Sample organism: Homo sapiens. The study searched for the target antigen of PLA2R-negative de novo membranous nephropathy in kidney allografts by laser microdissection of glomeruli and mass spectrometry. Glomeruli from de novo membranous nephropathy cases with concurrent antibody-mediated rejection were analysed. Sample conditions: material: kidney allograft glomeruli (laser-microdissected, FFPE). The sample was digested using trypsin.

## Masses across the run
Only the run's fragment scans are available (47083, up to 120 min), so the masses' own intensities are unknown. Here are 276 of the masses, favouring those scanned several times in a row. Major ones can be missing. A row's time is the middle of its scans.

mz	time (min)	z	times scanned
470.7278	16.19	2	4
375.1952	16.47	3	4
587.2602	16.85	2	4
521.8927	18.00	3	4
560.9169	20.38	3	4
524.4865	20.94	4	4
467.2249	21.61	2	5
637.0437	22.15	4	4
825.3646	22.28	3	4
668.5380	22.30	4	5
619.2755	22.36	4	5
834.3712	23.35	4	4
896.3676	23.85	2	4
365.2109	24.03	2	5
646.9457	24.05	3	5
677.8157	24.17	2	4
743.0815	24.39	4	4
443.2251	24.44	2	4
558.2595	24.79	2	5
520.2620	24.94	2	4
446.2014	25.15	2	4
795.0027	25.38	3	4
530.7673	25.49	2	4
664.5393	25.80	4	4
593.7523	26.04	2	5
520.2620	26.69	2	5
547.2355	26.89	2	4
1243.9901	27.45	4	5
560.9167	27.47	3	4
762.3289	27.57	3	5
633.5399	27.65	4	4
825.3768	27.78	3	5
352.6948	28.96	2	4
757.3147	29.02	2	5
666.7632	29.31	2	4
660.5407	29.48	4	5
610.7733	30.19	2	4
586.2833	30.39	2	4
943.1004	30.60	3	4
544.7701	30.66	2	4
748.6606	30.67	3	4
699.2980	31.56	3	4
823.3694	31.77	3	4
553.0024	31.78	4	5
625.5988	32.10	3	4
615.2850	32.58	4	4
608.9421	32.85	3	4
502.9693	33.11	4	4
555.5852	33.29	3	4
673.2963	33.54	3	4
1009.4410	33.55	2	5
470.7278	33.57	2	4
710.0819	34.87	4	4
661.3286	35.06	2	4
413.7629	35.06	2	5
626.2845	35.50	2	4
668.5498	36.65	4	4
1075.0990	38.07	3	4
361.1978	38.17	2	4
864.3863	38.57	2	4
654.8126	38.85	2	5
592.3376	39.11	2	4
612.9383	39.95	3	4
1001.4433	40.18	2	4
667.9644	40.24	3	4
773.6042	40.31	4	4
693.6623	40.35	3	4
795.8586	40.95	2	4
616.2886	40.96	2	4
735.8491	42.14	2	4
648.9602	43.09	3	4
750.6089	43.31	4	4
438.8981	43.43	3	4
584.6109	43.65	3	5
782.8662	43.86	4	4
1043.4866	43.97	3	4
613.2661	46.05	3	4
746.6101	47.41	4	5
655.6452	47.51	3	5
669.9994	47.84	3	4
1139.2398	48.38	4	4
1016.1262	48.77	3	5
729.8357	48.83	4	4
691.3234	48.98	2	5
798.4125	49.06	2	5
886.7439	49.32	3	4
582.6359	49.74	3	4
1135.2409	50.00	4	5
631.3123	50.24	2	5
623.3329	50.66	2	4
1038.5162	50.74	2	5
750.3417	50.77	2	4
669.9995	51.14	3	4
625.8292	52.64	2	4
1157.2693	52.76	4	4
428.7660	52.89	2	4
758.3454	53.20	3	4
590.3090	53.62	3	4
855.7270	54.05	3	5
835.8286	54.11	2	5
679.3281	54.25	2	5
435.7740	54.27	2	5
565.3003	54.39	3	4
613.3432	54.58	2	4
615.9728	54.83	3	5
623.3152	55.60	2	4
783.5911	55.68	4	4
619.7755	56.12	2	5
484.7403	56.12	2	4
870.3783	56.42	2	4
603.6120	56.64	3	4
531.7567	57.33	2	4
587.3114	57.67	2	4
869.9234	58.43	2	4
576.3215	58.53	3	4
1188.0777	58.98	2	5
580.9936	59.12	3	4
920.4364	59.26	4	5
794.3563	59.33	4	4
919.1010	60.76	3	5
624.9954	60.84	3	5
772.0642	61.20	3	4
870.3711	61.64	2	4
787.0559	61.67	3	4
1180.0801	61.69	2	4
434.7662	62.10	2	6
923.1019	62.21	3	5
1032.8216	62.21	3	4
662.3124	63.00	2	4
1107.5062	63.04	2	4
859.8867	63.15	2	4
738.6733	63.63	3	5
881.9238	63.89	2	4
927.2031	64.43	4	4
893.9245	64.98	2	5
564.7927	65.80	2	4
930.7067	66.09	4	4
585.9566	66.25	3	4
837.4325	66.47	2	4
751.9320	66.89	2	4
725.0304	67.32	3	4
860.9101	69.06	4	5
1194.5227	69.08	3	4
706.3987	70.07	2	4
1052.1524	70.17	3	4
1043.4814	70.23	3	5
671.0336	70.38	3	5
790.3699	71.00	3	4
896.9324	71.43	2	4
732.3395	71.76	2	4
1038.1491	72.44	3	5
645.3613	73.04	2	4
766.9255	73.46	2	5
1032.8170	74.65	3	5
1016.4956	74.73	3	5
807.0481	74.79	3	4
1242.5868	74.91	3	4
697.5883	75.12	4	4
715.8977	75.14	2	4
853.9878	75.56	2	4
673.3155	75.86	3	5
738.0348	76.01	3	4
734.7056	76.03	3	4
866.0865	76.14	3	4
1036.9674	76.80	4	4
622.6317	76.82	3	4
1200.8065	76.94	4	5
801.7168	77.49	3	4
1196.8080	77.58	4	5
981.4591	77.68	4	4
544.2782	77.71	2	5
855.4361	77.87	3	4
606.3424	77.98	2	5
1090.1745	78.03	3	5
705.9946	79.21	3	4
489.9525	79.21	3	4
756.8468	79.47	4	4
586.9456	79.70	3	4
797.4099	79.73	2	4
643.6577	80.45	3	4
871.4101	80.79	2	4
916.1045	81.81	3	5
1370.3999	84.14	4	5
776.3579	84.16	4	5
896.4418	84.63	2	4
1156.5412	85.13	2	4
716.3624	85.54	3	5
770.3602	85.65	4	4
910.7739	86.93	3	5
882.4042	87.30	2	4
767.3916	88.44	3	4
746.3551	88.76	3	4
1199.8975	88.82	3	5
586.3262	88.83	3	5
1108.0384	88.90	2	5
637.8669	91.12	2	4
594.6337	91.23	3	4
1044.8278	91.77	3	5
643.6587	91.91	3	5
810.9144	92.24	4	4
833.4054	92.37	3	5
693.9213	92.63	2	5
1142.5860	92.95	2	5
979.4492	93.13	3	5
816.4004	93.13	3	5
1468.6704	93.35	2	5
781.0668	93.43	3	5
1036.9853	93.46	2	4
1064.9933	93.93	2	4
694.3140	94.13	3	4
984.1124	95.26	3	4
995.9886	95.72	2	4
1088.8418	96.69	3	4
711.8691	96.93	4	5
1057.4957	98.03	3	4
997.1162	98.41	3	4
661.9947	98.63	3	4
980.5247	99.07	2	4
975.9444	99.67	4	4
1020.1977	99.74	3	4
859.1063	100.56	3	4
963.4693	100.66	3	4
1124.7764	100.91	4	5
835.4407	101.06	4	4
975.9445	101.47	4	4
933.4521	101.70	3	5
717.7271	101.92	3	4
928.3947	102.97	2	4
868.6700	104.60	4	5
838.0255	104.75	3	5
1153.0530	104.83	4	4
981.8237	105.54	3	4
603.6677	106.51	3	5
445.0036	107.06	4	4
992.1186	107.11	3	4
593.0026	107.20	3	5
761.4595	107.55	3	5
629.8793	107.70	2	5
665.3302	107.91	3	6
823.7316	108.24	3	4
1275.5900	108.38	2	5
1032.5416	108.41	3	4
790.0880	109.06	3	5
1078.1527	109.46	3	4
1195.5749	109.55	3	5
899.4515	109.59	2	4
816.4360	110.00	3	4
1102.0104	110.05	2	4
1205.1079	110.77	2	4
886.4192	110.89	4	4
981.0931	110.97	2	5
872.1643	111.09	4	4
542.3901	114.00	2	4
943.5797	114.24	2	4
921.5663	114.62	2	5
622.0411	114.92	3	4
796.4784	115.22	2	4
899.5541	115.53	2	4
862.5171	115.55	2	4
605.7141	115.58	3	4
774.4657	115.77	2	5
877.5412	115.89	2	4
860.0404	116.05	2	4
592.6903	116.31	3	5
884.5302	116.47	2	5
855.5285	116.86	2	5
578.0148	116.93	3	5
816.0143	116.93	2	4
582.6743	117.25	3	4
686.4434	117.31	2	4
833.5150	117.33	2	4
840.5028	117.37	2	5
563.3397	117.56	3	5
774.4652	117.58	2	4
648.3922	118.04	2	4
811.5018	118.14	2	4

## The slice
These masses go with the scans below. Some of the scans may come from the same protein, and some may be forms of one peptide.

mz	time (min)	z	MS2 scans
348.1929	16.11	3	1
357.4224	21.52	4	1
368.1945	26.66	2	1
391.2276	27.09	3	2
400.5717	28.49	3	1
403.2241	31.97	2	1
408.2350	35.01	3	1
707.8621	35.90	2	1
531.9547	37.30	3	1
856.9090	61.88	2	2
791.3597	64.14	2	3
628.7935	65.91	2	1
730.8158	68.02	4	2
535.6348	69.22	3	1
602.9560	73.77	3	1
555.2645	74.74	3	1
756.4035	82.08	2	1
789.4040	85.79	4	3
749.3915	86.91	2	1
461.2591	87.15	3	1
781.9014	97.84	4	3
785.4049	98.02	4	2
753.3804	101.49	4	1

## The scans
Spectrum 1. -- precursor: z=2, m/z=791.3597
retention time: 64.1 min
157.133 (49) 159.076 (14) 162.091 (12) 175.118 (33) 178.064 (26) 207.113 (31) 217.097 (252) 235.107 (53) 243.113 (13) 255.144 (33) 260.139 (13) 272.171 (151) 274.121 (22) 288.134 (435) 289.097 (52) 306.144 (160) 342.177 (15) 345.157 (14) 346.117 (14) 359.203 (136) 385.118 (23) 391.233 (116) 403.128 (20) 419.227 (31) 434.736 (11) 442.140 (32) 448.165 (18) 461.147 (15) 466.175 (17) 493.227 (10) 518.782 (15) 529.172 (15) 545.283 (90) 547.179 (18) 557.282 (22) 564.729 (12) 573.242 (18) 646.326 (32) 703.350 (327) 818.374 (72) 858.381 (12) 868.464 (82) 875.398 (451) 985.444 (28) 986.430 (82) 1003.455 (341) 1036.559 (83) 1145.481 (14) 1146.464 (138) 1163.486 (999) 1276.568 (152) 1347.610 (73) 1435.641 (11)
Fragment annotation:
175.118 → y1 +R
272.171 → y2 +P
359.203 → y3 +S
545.283 → y4 +W
646.326 → y5 +T
703.350 → y6 +G
818.374 → y7 +D
875.398 → y8 +G
1003.455 → y9 +Q
1163.486 → y10 +C(+57.02)
1276.568 → y11 +I
1347.610 → y12 +A
235.107 → b2 +FS
306.144 → b3 +A
419.227 → b4 +I
255.144 → y2-NH3
342.177 → y3-NH3
985.444 → y9-H2O
986.430 → y9-NH3
493.227 → y9-H2O^2
1145.481 → y10-H2O
1146.464 → y10-NH3
573.242 → y10-H2O^2
217.097 → b2-H2O
288.134 → b3-H2O
207.113 → a2
391.233 → a4
159.076 → int SA
274.121 → int IC(+57.02)
289.097 → int C(+57.02)Q
345.157 → int AIC(+57.02)
346.117 → int C(+57.02)QG
461.147 → int C(+57.02)QGD
Leading candidate: FSAIC(+57.02)QGDGTWSPR
Confidence: confident, 99%
From: C4b-binding protein alpha chain (C4BPA, P04003)

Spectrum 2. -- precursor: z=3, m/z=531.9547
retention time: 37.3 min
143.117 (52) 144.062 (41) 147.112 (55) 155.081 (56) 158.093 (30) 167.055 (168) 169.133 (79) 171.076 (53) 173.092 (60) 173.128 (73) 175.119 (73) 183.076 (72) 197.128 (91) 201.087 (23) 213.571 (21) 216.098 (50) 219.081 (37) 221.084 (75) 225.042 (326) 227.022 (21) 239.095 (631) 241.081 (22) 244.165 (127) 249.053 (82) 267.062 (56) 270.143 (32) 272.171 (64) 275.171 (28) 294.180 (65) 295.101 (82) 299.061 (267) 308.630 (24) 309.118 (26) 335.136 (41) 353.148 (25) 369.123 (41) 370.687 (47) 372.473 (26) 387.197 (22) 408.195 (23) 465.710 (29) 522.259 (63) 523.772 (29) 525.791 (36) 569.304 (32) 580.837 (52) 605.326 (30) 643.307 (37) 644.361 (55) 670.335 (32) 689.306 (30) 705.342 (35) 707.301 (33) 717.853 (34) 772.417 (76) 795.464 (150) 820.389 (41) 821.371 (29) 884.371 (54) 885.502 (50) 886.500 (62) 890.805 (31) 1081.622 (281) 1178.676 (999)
Fragment annotation:
147.112 → y1 +K
244.165 → y2 +P
644.361 → y5 +EEK(+14.02)
772.417 → y6 +Q
885.502 → y7 +I
1081.622 → y9 +PV
1178.676 → y10 +P
201.087 → b2 +EA
580.837 → y10-H2O^2
183.076 → b2-H2O
173.092 → a2
294.180 → int PPV
Leading candidate: EATNPPVIQEEK(+14.02)PK
Confidence: possible, 60%
Could also be: EATNPPVIQE(+14.02)EKPK - unlikely, 15%; EATNPPVIQEE(+14.02)KPK - unlikely, 15%
Positional isomers that this scan does not fully resolve.
From: Protein disulfide-isomerase A3 (PDIA3, P30101)

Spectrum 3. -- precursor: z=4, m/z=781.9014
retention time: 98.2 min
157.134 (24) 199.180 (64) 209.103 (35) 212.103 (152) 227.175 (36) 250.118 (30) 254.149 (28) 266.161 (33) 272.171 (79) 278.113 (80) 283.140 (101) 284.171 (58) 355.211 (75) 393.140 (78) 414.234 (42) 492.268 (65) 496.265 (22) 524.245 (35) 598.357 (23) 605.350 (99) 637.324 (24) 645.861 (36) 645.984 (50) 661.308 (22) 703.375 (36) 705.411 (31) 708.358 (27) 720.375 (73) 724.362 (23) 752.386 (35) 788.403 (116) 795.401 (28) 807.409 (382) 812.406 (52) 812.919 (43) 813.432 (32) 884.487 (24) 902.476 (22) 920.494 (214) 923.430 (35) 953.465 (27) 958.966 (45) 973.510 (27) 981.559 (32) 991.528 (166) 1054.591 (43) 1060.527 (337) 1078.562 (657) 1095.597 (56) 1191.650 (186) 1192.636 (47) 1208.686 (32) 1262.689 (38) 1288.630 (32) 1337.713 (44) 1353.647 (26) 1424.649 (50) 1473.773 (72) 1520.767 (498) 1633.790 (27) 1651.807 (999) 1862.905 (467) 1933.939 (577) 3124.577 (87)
Fragment annotation:
284.171 → y2 +HK
355.211 → y3 +A
492.268 → y4 +H
605.350 → y5 +L
720.375 → y6 +D
807.409 → y7 +S
920.494 → y8 +L
991.528 → y9 +A
496.265 → y9^2
1078.562 → y10 +S
1262.689 → y12 +AL
1473.773 → y14 +PN
414.234 → b4
598.357 → b6 +AL
884.487 → b9 +TNA
1054.591 → b11 +VA
1191.650 → b12 +H
645.861 → b13^2 +V
703.375 → b14^2 +D
1520.767 → b15 +D
1651.807 → b16 +M
1862.905 → b18 +PN
1933.939 → b19 +A
266.161 → y2-H2O
902.476 → y8-H2O
973.510 → y9-H2O
1633.790 → b16-H2O
958.966 → b19-NH3^2
3124.577 → prec
209.103 → int AH
212.103 → int PN
283.140 → int PNA
Leading candidate: KVADALTNAVAHVDDMPNALSALSDLHAHK
Confidence: confident, 99%
From: Hemoglobin subunit alpha (HBA1, P69905) (or a close relative)

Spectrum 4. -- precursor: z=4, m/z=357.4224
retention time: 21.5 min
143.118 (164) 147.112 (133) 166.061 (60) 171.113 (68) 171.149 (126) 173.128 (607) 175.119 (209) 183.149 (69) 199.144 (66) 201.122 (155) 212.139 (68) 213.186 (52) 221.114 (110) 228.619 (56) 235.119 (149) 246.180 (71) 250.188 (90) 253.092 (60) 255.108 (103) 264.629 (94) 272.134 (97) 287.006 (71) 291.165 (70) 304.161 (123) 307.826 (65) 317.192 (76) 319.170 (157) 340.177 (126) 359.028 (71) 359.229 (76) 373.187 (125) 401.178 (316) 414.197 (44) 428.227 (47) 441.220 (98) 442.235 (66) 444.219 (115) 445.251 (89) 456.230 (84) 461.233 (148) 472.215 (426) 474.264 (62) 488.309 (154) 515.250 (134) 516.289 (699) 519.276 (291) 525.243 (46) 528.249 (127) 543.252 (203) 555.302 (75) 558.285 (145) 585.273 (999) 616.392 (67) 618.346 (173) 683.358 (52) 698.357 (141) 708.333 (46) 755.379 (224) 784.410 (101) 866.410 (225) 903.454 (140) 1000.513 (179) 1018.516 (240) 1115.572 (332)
Fragment annotation: none made
Leading candidate: unknown

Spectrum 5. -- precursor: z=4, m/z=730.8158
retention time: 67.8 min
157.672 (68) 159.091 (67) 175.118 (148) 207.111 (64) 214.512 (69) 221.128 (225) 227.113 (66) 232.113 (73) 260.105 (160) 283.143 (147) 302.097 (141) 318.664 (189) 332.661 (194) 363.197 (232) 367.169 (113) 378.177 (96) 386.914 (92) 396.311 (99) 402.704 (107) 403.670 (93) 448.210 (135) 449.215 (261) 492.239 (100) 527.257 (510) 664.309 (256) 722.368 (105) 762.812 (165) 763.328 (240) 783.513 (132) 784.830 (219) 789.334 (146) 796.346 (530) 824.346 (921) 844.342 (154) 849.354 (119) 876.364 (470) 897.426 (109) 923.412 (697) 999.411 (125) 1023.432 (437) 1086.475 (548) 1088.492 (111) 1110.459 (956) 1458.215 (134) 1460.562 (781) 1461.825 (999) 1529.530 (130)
Fragment annotation:
175.118 → y1 +R
363.197 → y3 +TS
492.239 → y4 +E
789.334 → y6 +C(+57.02)H
876.364 → y7 +S
1023.432 → y8 +F
1110.459 → y9 +S
762.812 → y13^2
844.342 → y14^2 +Y
999.411 → y16^2 +YF
527.257 → b5
664.309 → b6 +H
332.661 → b6^2
824.346 → b7 +C(+57.02)
923.412 → b8 +V
1086.475 → b9 +Y
784.830 → b13^2
849.354 → b14^2 +E
227.113 → b2-NH3
403.670 → b7-H2O^2
796.346 → a7
232.113 → int C(+57.02)V-CO
260.105 → int C(+57.02)V
302.097 → int GDE
Leading candidate: SRPAN(+0.98)HC(+57.02)VYFYGDEISFSC(+57.02)HETSR
Confidence: probable, 90%
From: C4b-binding protein alpha chain (C4BPA, P04003)

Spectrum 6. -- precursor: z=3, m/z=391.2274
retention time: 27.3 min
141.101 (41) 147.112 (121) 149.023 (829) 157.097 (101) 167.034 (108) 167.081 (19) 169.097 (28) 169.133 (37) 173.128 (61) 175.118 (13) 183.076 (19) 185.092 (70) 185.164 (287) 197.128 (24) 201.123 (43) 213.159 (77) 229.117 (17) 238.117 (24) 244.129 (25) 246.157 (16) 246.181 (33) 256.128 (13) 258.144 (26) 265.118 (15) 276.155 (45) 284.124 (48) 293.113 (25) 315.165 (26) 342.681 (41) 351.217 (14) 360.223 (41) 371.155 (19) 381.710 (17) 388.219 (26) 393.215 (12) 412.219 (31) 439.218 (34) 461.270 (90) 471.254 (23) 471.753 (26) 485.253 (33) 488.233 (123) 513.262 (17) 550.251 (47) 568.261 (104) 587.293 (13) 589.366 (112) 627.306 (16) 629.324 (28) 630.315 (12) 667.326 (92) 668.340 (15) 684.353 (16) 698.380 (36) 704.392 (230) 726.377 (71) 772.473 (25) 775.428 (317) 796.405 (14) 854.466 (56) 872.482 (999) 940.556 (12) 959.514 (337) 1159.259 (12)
Fragment annotation:
147.112 → y1 +K
246.181 → y2 +V
360.223 → y3 +N
461.270 → y4 +T
589.366 → y5 +K
704.392 → y6 +D
775.428 → y7 +A
388.219 → y7^2
872.482 → y8 +P
959.514 → y9 +S
213.159 → b2 +VL
854.466 → y8-H2O
471.254 → y9-H2O^2
185.164 → a2
141.101 → int PA-CO
157.097 → int SP-CO
167.081 → int SP-H2O
169.097 → int PA
173.128 → int LS-CO
185.092 → int SP
201.123 → int LS
238.117 → int SPA-H2O
244.129 → int DK
256.128 → int SPA
284.124 → int PAD
315.165 → int ADK
371.155 → int SPAD
412.219 → int PADK
513.262 → int PADKT
627.306 → int PADKTN
471.753 → y9-H2O^2 13C
Leading candidate: VLSPADKTNVK
Confidence: confident, 99%
From: Hemoglobin subunit alpha (HBA1, P69905) (or a close relative)

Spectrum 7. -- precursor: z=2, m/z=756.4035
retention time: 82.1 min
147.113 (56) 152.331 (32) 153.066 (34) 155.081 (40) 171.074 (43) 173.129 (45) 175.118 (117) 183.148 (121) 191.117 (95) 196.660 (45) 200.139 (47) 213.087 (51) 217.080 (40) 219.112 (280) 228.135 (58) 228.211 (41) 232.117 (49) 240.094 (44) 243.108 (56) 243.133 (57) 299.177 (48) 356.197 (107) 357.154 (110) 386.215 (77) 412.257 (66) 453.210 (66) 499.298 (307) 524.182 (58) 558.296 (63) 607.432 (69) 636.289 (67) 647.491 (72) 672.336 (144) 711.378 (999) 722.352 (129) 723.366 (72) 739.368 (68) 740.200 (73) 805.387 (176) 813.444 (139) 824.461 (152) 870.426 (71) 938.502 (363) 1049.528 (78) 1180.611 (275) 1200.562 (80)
Fragment annotation:
175.118 → y1 +R
386.215 → y4 +GGP
499.298 → y5 +L
711.378 → y7 +PD
824.461 → y8 +L
938.502 → y9 +N
1180.611 → y11 +NQ
219.112 → b2 +FA
1049.528 → y10-NH3
191.117 → a2
155.081 → int GP
200.139 → int LN-CO
213.087 → int PD
228.135 → int LN
243.108 → int NQ
357.154 → int NQN
Leading candidate: FALNQNLPDLGGPR
Confidence: confident, 99%
From: KN motif and ankyrin repeat domain-containing protein 3 (KANK3, Q6NY19)

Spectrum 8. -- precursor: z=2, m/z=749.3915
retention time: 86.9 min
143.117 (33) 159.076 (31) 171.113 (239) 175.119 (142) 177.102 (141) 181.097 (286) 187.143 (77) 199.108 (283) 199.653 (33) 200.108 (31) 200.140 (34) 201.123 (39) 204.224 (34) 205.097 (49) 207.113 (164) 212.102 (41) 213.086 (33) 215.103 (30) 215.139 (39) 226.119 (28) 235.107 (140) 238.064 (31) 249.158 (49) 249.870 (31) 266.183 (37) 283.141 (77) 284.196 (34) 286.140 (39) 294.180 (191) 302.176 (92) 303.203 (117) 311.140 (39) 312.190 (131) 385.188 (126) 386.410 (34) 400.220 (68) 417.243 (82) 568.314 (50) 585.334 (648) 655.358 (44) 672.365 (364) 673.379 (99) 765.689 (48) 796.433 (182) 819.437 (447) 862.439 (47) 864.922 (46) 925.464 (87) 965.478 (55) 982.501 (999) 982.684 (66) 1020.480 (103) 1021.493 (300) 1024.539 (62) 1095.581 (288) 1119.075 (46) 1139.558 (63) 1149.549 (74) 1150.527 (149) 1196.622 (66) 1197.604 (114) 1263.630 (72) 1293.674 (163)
Fragment annotation:
303.203 → y2 +K(+27.99)K
417.243 → y3 +N
585.334 → y5 +PA
672.365 → y6 +S
819.437 → y7 +F
982.501 → y8 +Y
1095.581 → y9 +I
1196.622 → y10 +T
1293.674 → y11 +P
205.097 → b2 +GF
400.220 → y3-NH3
568.314 → y5-NH3
965.478 → y8-NH3
385.188 → b4-H2O
177.102 → a2
171.113 → int PT-CO
181.097 → int PT-H2O
187.143 → int TI-CO
199.108 → int PT
207.113 → int FS-CO
215.139 → int TI
235.107 → int FS
283.141 → int PAN
294.180 → int PTI-H2O
311.140 → int YF
312.190 → int PTI
Leading candidate: GFPTIYFSPANK(+27.99)K
Confidence: likely, 70%
Could also be: GFPTIYFSPANKK(+27.99) - unlikely, 20%
Positional isomers that this scan does not fully resolve.
From: Protein disulfide-isomerase A3 (PDIA3, P30101)

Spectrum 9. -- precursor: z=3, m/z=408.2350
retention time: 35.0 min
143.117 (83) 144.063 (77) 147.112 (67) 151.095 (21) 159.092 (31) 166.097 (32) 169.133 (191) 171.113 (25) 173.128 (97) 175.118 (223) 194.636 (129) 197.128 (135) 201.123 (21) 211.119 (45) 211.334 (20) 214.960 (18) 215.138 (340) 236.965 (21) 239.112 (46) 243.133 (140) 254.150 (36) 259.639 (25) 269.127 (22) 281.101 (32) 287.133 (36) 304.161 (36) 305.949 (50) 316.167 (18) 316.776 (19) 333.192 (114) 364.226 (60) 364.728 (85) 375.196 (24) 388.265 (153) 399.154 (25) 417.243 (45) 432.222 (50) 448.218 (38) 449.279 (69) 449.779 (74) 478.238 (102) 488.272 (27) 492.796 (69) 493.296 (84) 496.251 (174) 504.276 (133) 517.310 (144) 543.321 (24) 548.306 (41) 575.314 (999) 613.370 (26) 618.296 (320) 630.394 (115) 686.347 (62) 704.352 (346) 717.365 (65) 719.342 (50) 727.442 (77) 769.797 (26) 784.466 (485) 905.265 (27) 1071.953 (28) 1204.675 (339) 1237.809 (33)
Fragment annotation:
175.118 → y1 +R
388.265 → y3 +AK(+14.02)
194.636 → y3^2
517.310 → y4 +E
630.394 → y5 +L
727.442 → y6 +P
364.226 → y6^2
784.466 → y7 +G
449.279 → y8^2 +L
492.796 → y9^2 +S
543.321 → y10^2 +T
239.112 → b2 +HT
496.251 → b5 +SLG
613.370 → y5-NH3
478.238 → b5-H2O
211.119 → a2
449.779 → y8^2 13C
493.296 → y9^2 13C
Leading candidate: HTSLGPLEAK(+14.02)R
Confidence: probable, 90%
From: Complement component C8 alpha chain (C8A, P07357)

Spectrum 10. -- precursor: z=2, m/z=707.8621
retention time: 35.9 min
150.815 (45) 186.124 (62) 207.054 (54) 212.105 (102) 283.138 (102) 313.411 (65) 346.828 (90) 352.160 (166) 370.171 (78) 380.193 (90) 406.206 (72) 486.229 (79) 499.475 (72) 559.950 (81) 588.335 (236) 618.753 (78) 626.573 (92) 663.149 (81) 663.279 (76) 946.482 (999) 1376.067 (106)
Fragment annotation:
588.335 → y6
946.482 → y10
212.105 → b3 +GGP
283.138 → b4 +A
370.171 → b5 +S
352.160 → b5-H2O
Leading candidate: GGPASVPSSSPGTSVK
Confidence: probable, 90%
From: Cytoplasmic dynein 1 light intermediate chain 2 (DYNC1LI2, O43237)

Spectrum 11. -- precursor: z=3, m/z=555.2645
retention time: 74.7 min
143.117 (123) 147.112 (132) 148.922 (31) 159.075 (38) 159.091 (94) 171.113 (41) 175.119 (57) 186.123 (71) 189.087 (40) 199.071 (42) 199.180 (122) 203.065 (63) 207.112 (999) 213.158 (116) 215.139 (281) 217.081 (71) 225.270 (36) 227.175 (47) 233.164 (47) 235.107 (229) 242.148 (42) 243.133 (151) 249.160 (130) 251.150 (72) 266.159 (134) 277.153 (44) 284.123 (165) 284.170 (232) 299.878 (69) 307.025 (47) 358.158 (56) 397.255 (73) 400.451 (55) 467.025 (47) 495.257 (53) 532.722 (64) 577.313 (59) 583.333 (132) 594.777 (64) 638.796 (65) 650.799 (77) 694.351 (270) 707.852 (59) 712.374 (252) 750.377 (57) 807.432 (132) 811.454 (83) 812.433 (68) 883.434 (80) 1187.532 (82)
Fragment annotation:
147.112 → y1 +K
284.170 → y2 +H
397.255 → y3 +L
583.333 → y4 +W
712.374 → y5 +E
235.107 → b2 +AY
266.159 → y2-H2O
207.112 → a2
189.087 → int DT-CO
199.071 → int DT-H2O
215.139 → int LE-CO
217.081 → int DT
243.133 → int LE
249.160 → int YL-CO
251.150 → int LH
277.153 → int YL
358.158 → int LED
159.091 → immonium W
Leading candidate: AYLEDTC(+57.02)VEWLHK
Confidence: confident, 99%
From: HLA class I histocompatibility antigen, alpha chain E (HLA-E, P13747)

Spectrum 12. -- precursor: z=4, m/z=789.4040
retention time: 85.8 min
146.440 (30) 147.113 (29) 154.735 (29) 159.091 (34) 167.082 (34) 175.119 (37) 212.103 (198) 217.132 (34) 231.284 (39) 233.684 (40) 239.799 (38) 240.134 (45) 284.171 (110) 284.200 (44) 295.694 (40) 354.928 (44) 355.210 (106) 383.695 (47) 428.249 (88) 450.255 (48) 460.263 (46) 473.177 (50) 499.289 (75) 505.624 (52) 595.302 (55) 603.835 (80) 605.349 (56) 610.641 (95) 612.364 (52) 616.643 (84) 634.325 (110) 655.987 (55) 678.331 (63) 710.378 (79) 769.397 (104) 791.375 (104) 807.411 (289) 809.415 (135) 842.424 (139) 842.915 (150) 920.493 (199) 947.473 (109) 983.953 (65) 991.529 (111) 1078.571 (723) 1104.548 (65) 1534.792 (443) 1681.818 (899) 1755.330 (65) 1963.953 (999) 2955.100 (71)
Relative to scan 3, the neutral mass is about 30.01 Da heavier. Shared peaks include scan 3's y2, y3, y5, y7, y8, y9 and y10. Shifted by that mass: scan 3's b16 to 1681.818, b19 to 1963.953.
Fragment annotation:
147.113 → y1 +K
284.171 → y2 +H
355.210 → y3 +A
605.349 → y5 +LH
807.411 → y7 +SD
920.493 → y8 +L
991.529 → y9 +A
1078.571 → y10 +S
428.249 → b4
499.289 → b5 +A
612.364 → b6 +L
710.378 → b14^2
1534.792 → b15 +D
1681.818 → b16 +M(+15.99)
1963.953 → b19 +PNA
212.103 → int PN
Leading candidate: K(+14.02)VADALTNAVAHVDDM(+15.99)PNALSALSDLHAHK
Confidence: possible, 60%
Could also be: K(+14.02)VADALTNAVAHVDDMP(+15.99)NALSALSDLHAHK - unlikely, 20%; KVAD(+14.02)ALTNAVAHVDDM(+15.99)PNALSALSDLHAHK - unlikely, 10%
Positional isomers that this scan does not fully resolve.
From: Hemoglobin subunit alpha (HBA1, P69905) (or a close relative)

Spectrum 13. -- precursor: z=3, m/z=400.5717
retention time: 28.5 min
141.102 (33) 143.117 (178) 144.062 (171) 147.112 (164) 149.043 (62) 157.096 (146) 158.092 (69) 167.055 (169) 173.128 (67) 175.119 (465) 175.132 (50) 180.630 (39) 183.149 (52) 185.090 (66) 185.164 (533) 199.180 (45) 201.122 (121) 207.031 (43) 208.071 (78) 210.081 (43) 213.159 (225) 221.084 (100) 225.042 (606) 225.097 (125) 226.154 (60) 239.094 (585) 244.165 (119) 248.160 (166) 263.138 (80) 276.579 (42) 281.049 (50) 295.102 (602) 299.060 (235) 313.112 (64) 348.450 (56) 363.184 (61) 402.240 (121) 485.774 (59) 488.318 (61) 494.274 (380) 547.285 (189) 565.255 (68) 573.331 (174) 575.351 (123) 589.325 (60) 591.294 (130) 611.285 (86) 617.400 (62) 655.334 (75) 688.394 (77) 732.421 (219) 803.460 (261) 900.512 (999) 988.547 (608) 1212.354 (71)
Relative to scan 6, this peptide measures about 28.03 Da heavier. Recurring here: scan 6's b2 and y1. Moved by the same mass: that scan's y5 to 617.400, y6 to 732.421, y7 to 803.460, y8 to 900.512.
Fragment annotation:
147.112 → y1 +K
617.400 → y5
732.421 → y6 +D
803.460 → y7 +A
900.512 → y8 +P
494.274 → y9^2 +S
213.159 → b2 +VL
185.164 → a2
655.334 → int PADK(+28.03)TN
Leading candidate: VLSPADK(+28.03)TNVK
Confidence: probable, 85%
From: Hemoglobin subunit alpha (HBA1, P69905) (or a close relative)

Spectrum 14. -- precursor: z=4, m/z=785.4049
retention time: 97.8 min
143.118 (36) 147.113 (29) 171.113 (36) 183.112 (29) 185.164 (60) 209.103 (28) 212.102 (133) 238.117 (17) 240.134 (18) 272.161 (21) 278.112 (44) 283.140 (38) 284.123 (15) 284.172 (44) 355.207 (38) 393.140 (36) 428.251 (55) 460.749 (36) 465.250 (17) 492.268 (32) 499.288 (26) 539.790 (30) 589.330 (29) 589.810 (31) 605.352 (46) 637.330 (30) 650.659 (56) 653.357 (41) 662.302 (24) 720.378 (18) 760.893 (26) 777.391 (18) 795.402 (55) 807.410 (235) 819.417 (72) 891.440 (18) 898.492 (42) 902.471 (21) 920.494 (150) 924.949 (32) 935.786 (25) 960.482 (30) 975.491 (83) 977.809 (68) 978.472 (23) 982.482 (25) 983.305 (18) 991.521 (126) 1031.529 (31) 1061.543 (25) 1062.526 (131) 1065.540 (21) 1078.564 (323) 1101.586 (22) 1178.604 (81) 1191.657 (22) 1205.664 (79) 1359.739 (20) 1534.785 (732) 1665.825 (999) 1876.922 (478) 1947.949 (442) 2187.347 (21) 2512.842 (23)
Compared with scan 3, this peptide measures about 14.01 Da heavier. Shared peaks include that scan's y2, y3, y4, y5, y6, y7, y8 and y10. Shifted by that mass: that scan's b4 to 428.251, b9 to 898.492, b12 to 1205.664, b15 to 1534.785, b16 to 1665.825.
Fragment annotation:
147.113 → y1 +K
284.172 → y2 +H
355.207 → y3 +A
492.268 → y4 +H
605.352 → y5 +L
720.378 → y6 +D
807.410 → y7 +S
920.494 → y8 +L
460.749 → y8^2
1078.564 → y10 +SA
539.790 → y10^2
1191.657 → y11 +L
428.251 → b4
499.288 → b5 +A
898.492 → b9
1205.664 → b12 +VAH
1534.785 → b15 +VDD
1665.825 → b16 +M
1876.922 → b18 +PN
1947.949 → b19 +A
1061.543 → y10-NH3
1062.526 → y20-H2O^2
1065.540 → b21-H2O^2
143.118 → int VA-CO
171.113 → int VA
209.103 → int AH
212.102 → int PN
272.161 → int ALS
283.140 → int PNA
Leading candidate: K(+14.02)VADALTNAVAHVDDMPNALSALSDLHAHK
Confidence: probable, 85%
From: Hemoglobin subunit alpha (HBA1, P69905) (or a close relative)

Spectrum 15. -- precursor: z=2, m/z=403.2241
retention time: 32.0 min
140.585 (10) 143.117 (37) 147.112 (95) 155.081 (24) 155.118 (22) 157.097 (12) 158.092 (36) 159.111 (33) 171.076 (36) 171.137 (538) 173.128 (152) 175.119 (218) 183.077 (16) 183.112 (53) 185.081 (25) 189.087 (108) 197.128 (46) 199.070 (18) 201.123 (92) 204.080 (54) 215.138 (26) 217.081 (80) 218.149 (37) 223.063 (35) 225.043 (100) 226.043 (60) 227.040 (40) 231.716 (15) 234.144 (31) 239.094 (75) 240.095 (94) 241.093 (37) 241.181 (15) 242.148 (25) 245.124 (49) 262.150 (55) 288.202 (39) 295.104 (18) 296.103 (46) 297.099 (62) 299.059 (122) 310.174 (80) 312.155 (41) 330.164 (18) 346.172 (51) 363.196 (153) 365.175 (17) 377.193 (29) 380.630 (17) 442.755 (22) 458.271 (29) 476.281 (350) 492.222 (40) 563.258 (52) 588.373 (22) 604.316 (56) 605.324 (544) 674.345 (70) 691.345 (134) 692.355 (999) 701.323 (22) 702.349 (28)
Fragment annotation:
175.119 → y1 +R
262.150 → y2 +S
363.196 → y3 +T
476.281 → y4 +L
605.324 → y5 +E
692.355 → y6 +S
201.123 → b2 +LS
330.164 → b3 +E
158.092 → y1-NH3
245.124 → y2-NH3
346.172 → y3-NH3
458.271 → y4-H2O
674.345 → y6-H2O
183.112 → b2-H2O
312.155 → b3-H2O
173.128 → a2
171.076 → int TS-H2O
189.087 → int TS
197.128 → int LT-H2O
199.070 → int SE-H2O
215.138 → int LT
217.081 → int SE
Leading candidate: LSELTSR
Confidence: confident, 99%
From: LIM and senescent cell antigen-like-containing domain protein 2 (LIMS2, Q7Z4I7)

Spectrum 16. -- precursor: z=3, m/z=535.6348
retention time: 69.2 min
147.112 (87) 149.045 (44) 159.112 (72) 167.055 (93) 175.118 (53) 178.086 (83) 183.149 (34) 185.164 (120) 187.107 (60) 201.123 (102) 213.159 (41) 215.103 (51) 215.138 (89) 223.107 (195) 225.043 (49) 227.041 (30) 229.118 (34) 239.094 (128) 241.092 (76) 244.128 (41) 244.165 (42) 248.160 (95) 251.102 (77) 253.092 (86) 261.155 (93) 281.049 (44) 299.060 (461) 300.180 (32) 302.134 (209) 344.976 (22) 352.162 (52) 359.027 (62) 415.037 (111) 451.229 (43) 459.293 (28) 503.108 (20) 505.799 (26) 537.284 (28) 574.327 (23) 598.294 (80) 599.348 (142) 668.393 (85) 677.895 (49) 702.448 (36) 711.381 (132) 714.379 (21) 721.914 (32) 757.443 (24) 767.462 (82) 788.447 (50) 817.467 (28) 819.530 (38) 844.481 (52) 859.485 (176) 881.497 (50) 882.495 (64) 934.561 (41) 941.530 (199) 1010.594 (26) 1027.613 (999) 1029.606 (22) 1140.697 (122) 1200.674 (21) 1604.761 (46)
Fragment annotation:
147.112 → y1 +K
261.155 → y2 +N
459.293 → y4 +VV
702.448 → y6 +K(+14.02)T
1027.613 → y9 +PLD
1140.697 → y10 +I
677.895 → y12^2 +VD
251.102 → b2 +YS
244.128 → y2-NH3
1010.594 → y9-NH3
505.799 → y9-NH3^2
223.107 → a2
302.134 → int SVD
668.393 → int PLDK(+14.02)TV
Leading candidate: YSVDIPLDK(+14.02)TVVNK
Confidence: probable, 85%
From: Large ribosomal subunit protein eL27 (RPL27, P61353)

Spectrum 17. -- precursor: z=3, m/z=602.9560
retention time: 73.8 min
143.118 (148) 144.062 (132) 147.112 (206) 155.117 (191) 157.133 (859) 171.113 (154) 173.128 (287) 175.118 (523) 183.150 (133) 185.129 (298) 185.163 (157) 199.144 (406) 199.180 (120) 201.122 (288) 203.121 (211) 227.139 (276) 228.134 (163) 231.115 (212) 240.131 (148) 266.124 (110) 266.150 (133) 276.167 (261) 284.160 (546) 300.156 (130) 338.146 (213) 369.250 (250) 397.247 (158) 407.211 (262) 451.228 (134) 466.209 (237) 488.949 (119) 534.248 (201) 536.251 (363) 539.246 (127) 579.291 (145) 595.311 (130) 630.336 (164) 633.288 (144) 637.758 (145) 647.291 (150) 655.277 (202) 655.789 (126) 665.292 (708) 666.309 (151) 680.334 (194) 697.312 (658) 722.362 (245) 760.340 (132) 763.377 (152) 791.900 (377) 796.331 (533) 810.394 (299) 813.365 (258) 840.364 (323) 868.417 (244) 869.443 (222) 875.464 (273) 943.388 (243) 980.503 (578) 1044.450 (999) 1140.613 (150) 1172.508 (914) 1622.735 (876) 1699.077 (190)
Fragment annotation:
175.118 → y1 +R
276.167 → y2 +T
407.211 → y3 +M
536.251 → y4 +E
665.292 → y5 +E
796.331 → y6 +M
1044.450 → y8 +TF
1172.508 → y9 +Q
1622.735 → y13
868.417 → y14^2 +L
185.129 → b2 +AL
369.250 → b4 +IA
157.133 → a2
266.124 → int HQ
338.146 → int AEH
451.228 → int IAEH
Leading candidate: ALIAEHQTFMEEMTR
Confidence: confident, 99%
From: Microtubule-actin cross-linking factor 1, isoforms 1/2/3/4/5 (MACF1, Q9UPN3) (or a close relative)

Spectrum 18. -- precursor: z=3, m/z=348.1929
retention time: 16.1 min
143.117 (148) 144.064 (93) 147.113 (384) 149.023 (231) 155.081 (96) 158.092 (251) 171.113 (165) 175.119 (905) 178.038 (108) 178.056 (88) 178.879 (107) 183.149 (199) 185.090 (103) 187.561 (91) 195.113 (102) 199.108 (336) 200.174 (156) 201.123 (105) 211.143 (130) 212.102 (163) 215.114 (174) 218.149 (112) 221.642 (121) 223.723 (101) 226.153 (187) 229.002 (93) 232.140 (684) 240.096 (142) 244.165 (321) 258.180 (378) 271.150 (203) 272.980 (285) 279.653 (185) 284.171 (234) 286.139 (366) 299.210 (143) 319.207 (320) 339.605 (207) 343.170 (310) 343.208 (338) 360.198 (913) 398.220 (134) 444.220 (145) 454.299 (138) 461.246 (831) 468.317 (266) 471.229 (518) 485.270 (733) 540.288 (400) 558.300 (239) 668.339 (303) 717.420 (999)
Fragment annotation:
175.119 → y1 +R
232.140 → y2 +G
360.198 → y3 +Q
461.246 → y4 +T
558.300 → y5 +P
279.653 → y5^2
485.270 → b5
158.092 → y1-NH3
215.114 → y2-NH3
343.170 → y3-NH3
444.220 → y4-NH3
540.288 → y5-H2O
211.143 → b2-NH3
199.108 → b4-NH3^2
200.174 → a2
286.139 → int VEG
Leading candidate: KVEGAPTQGR
Confidence: confident, 99%
From: Ribosome-binding protein 1 (RRBP1, Q9P2E9)

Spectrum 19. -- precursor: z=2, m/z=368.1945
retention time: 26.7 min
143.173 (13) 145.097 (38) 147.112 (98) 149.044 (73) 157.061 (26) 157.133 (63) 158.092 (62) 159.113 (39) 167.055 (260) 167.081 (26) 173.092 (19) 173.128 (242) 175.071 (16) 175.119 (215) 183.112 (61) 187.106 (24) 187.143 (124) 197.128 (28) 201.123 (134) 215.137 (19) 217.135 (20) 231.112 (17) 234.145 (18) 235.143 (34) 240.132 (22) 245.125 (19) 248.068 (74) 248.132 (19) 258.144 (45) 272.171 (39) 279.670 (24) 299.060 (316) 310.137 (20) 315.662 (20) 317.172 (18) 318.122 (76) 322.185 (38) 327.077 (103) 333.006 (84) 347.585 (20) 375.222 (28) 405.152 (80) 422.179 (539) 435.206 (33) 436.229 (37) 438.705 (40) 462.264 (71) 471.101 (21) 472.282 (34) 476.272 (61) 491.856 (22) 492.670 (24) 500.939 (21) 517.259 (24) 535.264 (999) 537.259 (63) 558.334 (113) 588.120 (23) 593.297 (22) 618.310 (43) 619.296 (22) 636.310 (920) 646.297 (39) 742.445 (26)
Fragment annotation:
175.119 → y1 +R
535.264 → y5
636.310 → y6 +T
201.123 → b2 +VT
258.144 → b3 +G
158.092 → y1-NH3
231.112 → y4-NH3^2
183.112 → b2-H2O
240.132 → b3-H2O
173.128 → a2
Leading candidate: VTGM(+15.99)GVR
Confidence: probable, 85%
From: Isoform Beta of Caspase-7 (CASP7, P55210-2) (or a close relative)

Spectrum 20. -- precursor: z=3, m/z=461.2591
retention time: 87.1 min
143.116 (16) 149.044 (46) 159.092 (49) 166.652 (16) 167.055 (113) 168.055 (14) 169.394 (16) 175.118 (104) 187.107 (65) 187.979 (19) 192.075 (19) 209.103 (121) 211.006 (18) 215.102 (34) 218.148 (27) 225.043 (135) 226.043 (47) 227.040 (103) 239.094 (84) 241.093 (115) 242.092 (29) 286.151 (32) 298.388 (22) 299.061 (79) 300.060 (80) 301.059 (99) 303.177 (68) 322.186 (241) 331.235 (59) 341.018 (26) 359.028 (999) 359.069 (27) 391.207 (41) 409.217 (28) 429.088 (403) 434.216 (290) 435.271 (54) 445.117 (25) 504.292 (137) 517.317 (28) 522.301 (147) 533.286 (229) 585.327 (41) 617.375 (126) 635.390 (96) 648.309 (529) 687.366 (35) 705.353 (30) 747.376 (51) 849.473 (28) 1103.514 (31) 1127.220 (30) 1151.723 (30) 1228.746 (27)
Fragment annotation:
175.118 → y1 +R
303.177 → y2 +Q
434.216 → y3 +M
533.286 → y4 +V
648.309 → y5 +D
747.376 → y6 +V
209.103 → b2 +AH
322.186 → b3 +L
435.271 → b4 +L
522.301 → b5 +S
635.390 → b6 +L
849.473 → b8 +VD
286.151 → y2-NH3
504.292 → b5-H2O
617.375 → b6-H2O
187.107 → int VD-CO
215.102 → int VD
Leading candidate: AHLLSLVDVMQR
Confidence: confident, 99%
From: von Willebrand factor (VWF, P04275)

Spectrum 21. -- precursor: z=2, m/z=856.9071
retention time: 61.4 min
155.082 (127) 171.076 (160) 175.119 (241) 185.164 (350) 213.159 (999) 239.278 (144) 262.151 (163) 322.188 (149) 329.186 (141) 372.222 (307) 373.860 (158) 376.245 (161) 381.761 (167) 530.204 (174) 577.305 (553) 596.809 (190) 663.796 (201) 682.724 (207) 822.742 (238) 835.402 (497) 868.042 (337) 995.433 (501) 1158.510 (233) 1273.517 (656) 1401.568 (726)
Fragment annotation:
175.119 → y1 +R
322.188 → y2 +F
577.305 → y5 +PGT
835.402 → y8 +GSN
995.433 → y9 +C(+57.02)
1158.510 → y10 +Y
1273.517 → y11 +D
1401.568 → y12 +Q
213.159 → b2 +VL
185.164 → a2
155.082 → int PG
Leading candidate: VLVQDYC(+57.02)GSNPGTFR
Confidence: confident, 99%
From: von Willebrand factor (VWF, P04275)

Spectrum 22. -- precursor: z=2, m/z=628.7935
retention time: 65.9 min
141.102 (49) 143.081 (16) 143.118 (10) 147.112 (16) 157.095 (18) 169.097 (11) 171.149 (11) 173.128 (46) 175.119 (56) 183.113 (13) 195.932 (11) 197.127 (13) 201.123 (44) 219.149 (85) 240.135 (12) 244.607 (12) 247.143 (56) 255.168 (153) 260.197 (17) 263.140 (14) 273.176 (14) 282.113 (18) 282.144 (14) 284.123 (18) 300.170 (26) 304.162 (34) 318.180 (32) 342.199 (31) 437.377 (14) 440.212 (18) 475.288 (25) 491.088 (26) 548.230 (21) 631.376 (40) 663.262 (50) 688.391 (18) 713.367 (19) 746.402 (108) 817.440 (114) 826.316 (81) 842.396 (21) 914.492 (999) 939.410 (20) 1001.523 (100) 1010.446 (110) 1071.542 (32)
Fragment annotation:
175.119 → y1 +R
304.162 → y2 +E
548.230 → y4 +DE
663.262 → y5 +N(+0.98)
826.316 → y6 +Y
939.410 → y7 +L
1010.446 → y8 +A
247.143 → b2 +VF
318.180 → b3 +A
300.170 → b3-H2O
219.149 → a2
Leading candidate: VFALYN(+0.98)DEER
Confidence: confident, 99%
From: Nidogen-2 (NID2, Q14112)

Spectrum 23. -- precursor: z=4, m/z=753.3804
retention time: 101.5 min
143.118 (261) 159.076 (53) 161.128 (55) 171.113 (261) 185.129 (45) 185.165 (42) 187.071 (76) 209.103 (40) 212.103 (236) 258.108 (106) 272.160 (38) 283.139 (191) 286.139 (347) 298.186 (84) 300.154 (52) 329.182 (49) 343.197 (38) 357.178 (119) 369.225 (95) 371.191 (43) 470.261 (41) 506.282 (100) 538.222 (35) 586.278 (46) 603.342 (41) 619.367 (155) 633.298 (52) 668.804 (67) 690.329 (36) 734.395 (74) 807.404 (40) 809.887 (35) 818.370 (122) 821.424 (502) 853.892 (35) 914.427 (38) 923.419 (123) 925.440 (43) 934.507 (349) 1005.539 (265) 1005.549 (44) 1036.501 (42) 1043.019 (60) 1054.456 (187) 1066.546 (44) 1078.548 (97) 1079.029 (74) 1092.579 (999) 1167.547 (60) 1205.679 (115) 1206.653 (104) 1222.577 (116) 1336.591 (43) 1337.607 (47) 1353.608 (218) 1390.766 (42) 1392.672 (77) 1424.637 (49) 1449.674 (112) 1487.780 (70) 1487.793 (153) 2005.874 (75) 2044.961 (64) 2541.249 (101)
Fragment annotation: none made
Leading candidate: no reliable match

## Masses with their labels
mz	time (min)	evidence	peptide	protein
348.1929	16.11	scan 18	KVEGAPTQGR	RRBP1
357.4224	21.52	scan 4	unlabelled	-
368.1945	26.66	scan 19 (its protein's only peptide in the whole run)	VTGM(+15.99)GVR	CASP7 (or a close relative) (rests on one peptide)
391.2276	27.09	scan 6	VLSPADKTNVK	HBA1 (or a close relative)
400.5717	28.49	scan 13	VLSPADK(+28.03)TNVK	HBA1 (or a close relative)
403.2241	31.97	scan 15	LSELTSR	LIMS2
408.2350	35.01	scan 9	HTSLGPLEAK(+14.02)R	C8A
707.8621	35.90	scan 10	GGPASVPSSSPGTSVK	DYNC1LI2
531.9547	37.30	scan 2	EATNPPVIQEEK(+14.02)PK (site uncertain)	PDIA3
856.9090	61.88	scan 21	VLVQDYC(+57.02)GSNPGTFR	VWF
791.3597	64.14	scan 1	FSAIC(+57.02)QGDGTWSPR	C4BPA
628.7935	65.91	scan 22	VFALYN(+0.98)DEER	NID2
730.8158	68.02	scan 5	SRPAN(+0.98)HC(+57.02)VYFYGDEISFSC(+57.02)HETSR	C4BPA
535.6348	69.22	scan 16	YSVDIPLDK(+14.02)TVVNK	RPL27
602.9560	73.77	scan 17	ALIAEHQTFMEEMTR	MACF1 (or a close relative)
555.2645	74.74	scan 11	AYLEDTC(+57.02)VEWLHK	HLA-E
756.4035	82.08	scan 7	FALNQNLPDLGGPR	KANK3
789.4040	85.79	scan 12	K(+14.02)VADALTNAVAHVDDM(+15.99)PNALSALSDLHAHK (site uncertain)	HBA1 (or a close relative)
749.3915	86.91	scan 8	GFPTIYFSPANK(+27.99)K (site uncertain)	PDIA3
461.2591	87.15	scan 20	AHLLSLVDVMQR	VWF
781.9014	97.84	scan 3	KVADALTNAVAHVDDMPNALSALSDLHAHK	HBA1 (or a close relative)
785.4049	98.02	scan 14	K(+14.02)VADALTNAVAHVDDMPNALSALSDLHAHK	HBA1 (or a close relative)
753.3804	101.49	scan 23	unlabelled	-

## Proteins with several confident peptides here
- Scans 1 and 5: 2 peptides of C4b-binding protein alpha chain (C4BPA, P04003). These scans cover residues 381-418 of its 597 residues.
- Scans 2 and 8: 2 peptides of Protein disulfide-isomerase A3 (PDIA3, P30101). These scans cover residues 449-461 and 483-496 of its 505 residues.
- Scans 3, 6, 12, 13 and 14: 2 peptides of Hemoglobin subunit alpha (HBA1, P69905). These scans cover residues 2-12 and 62-91 of its 142 residues.
- Scans 20 and 21: 2 peptides of von Willebrand factor (VWF, P04275). These scans cover residues 892-906 and 1752-1763 of its 2813 residues.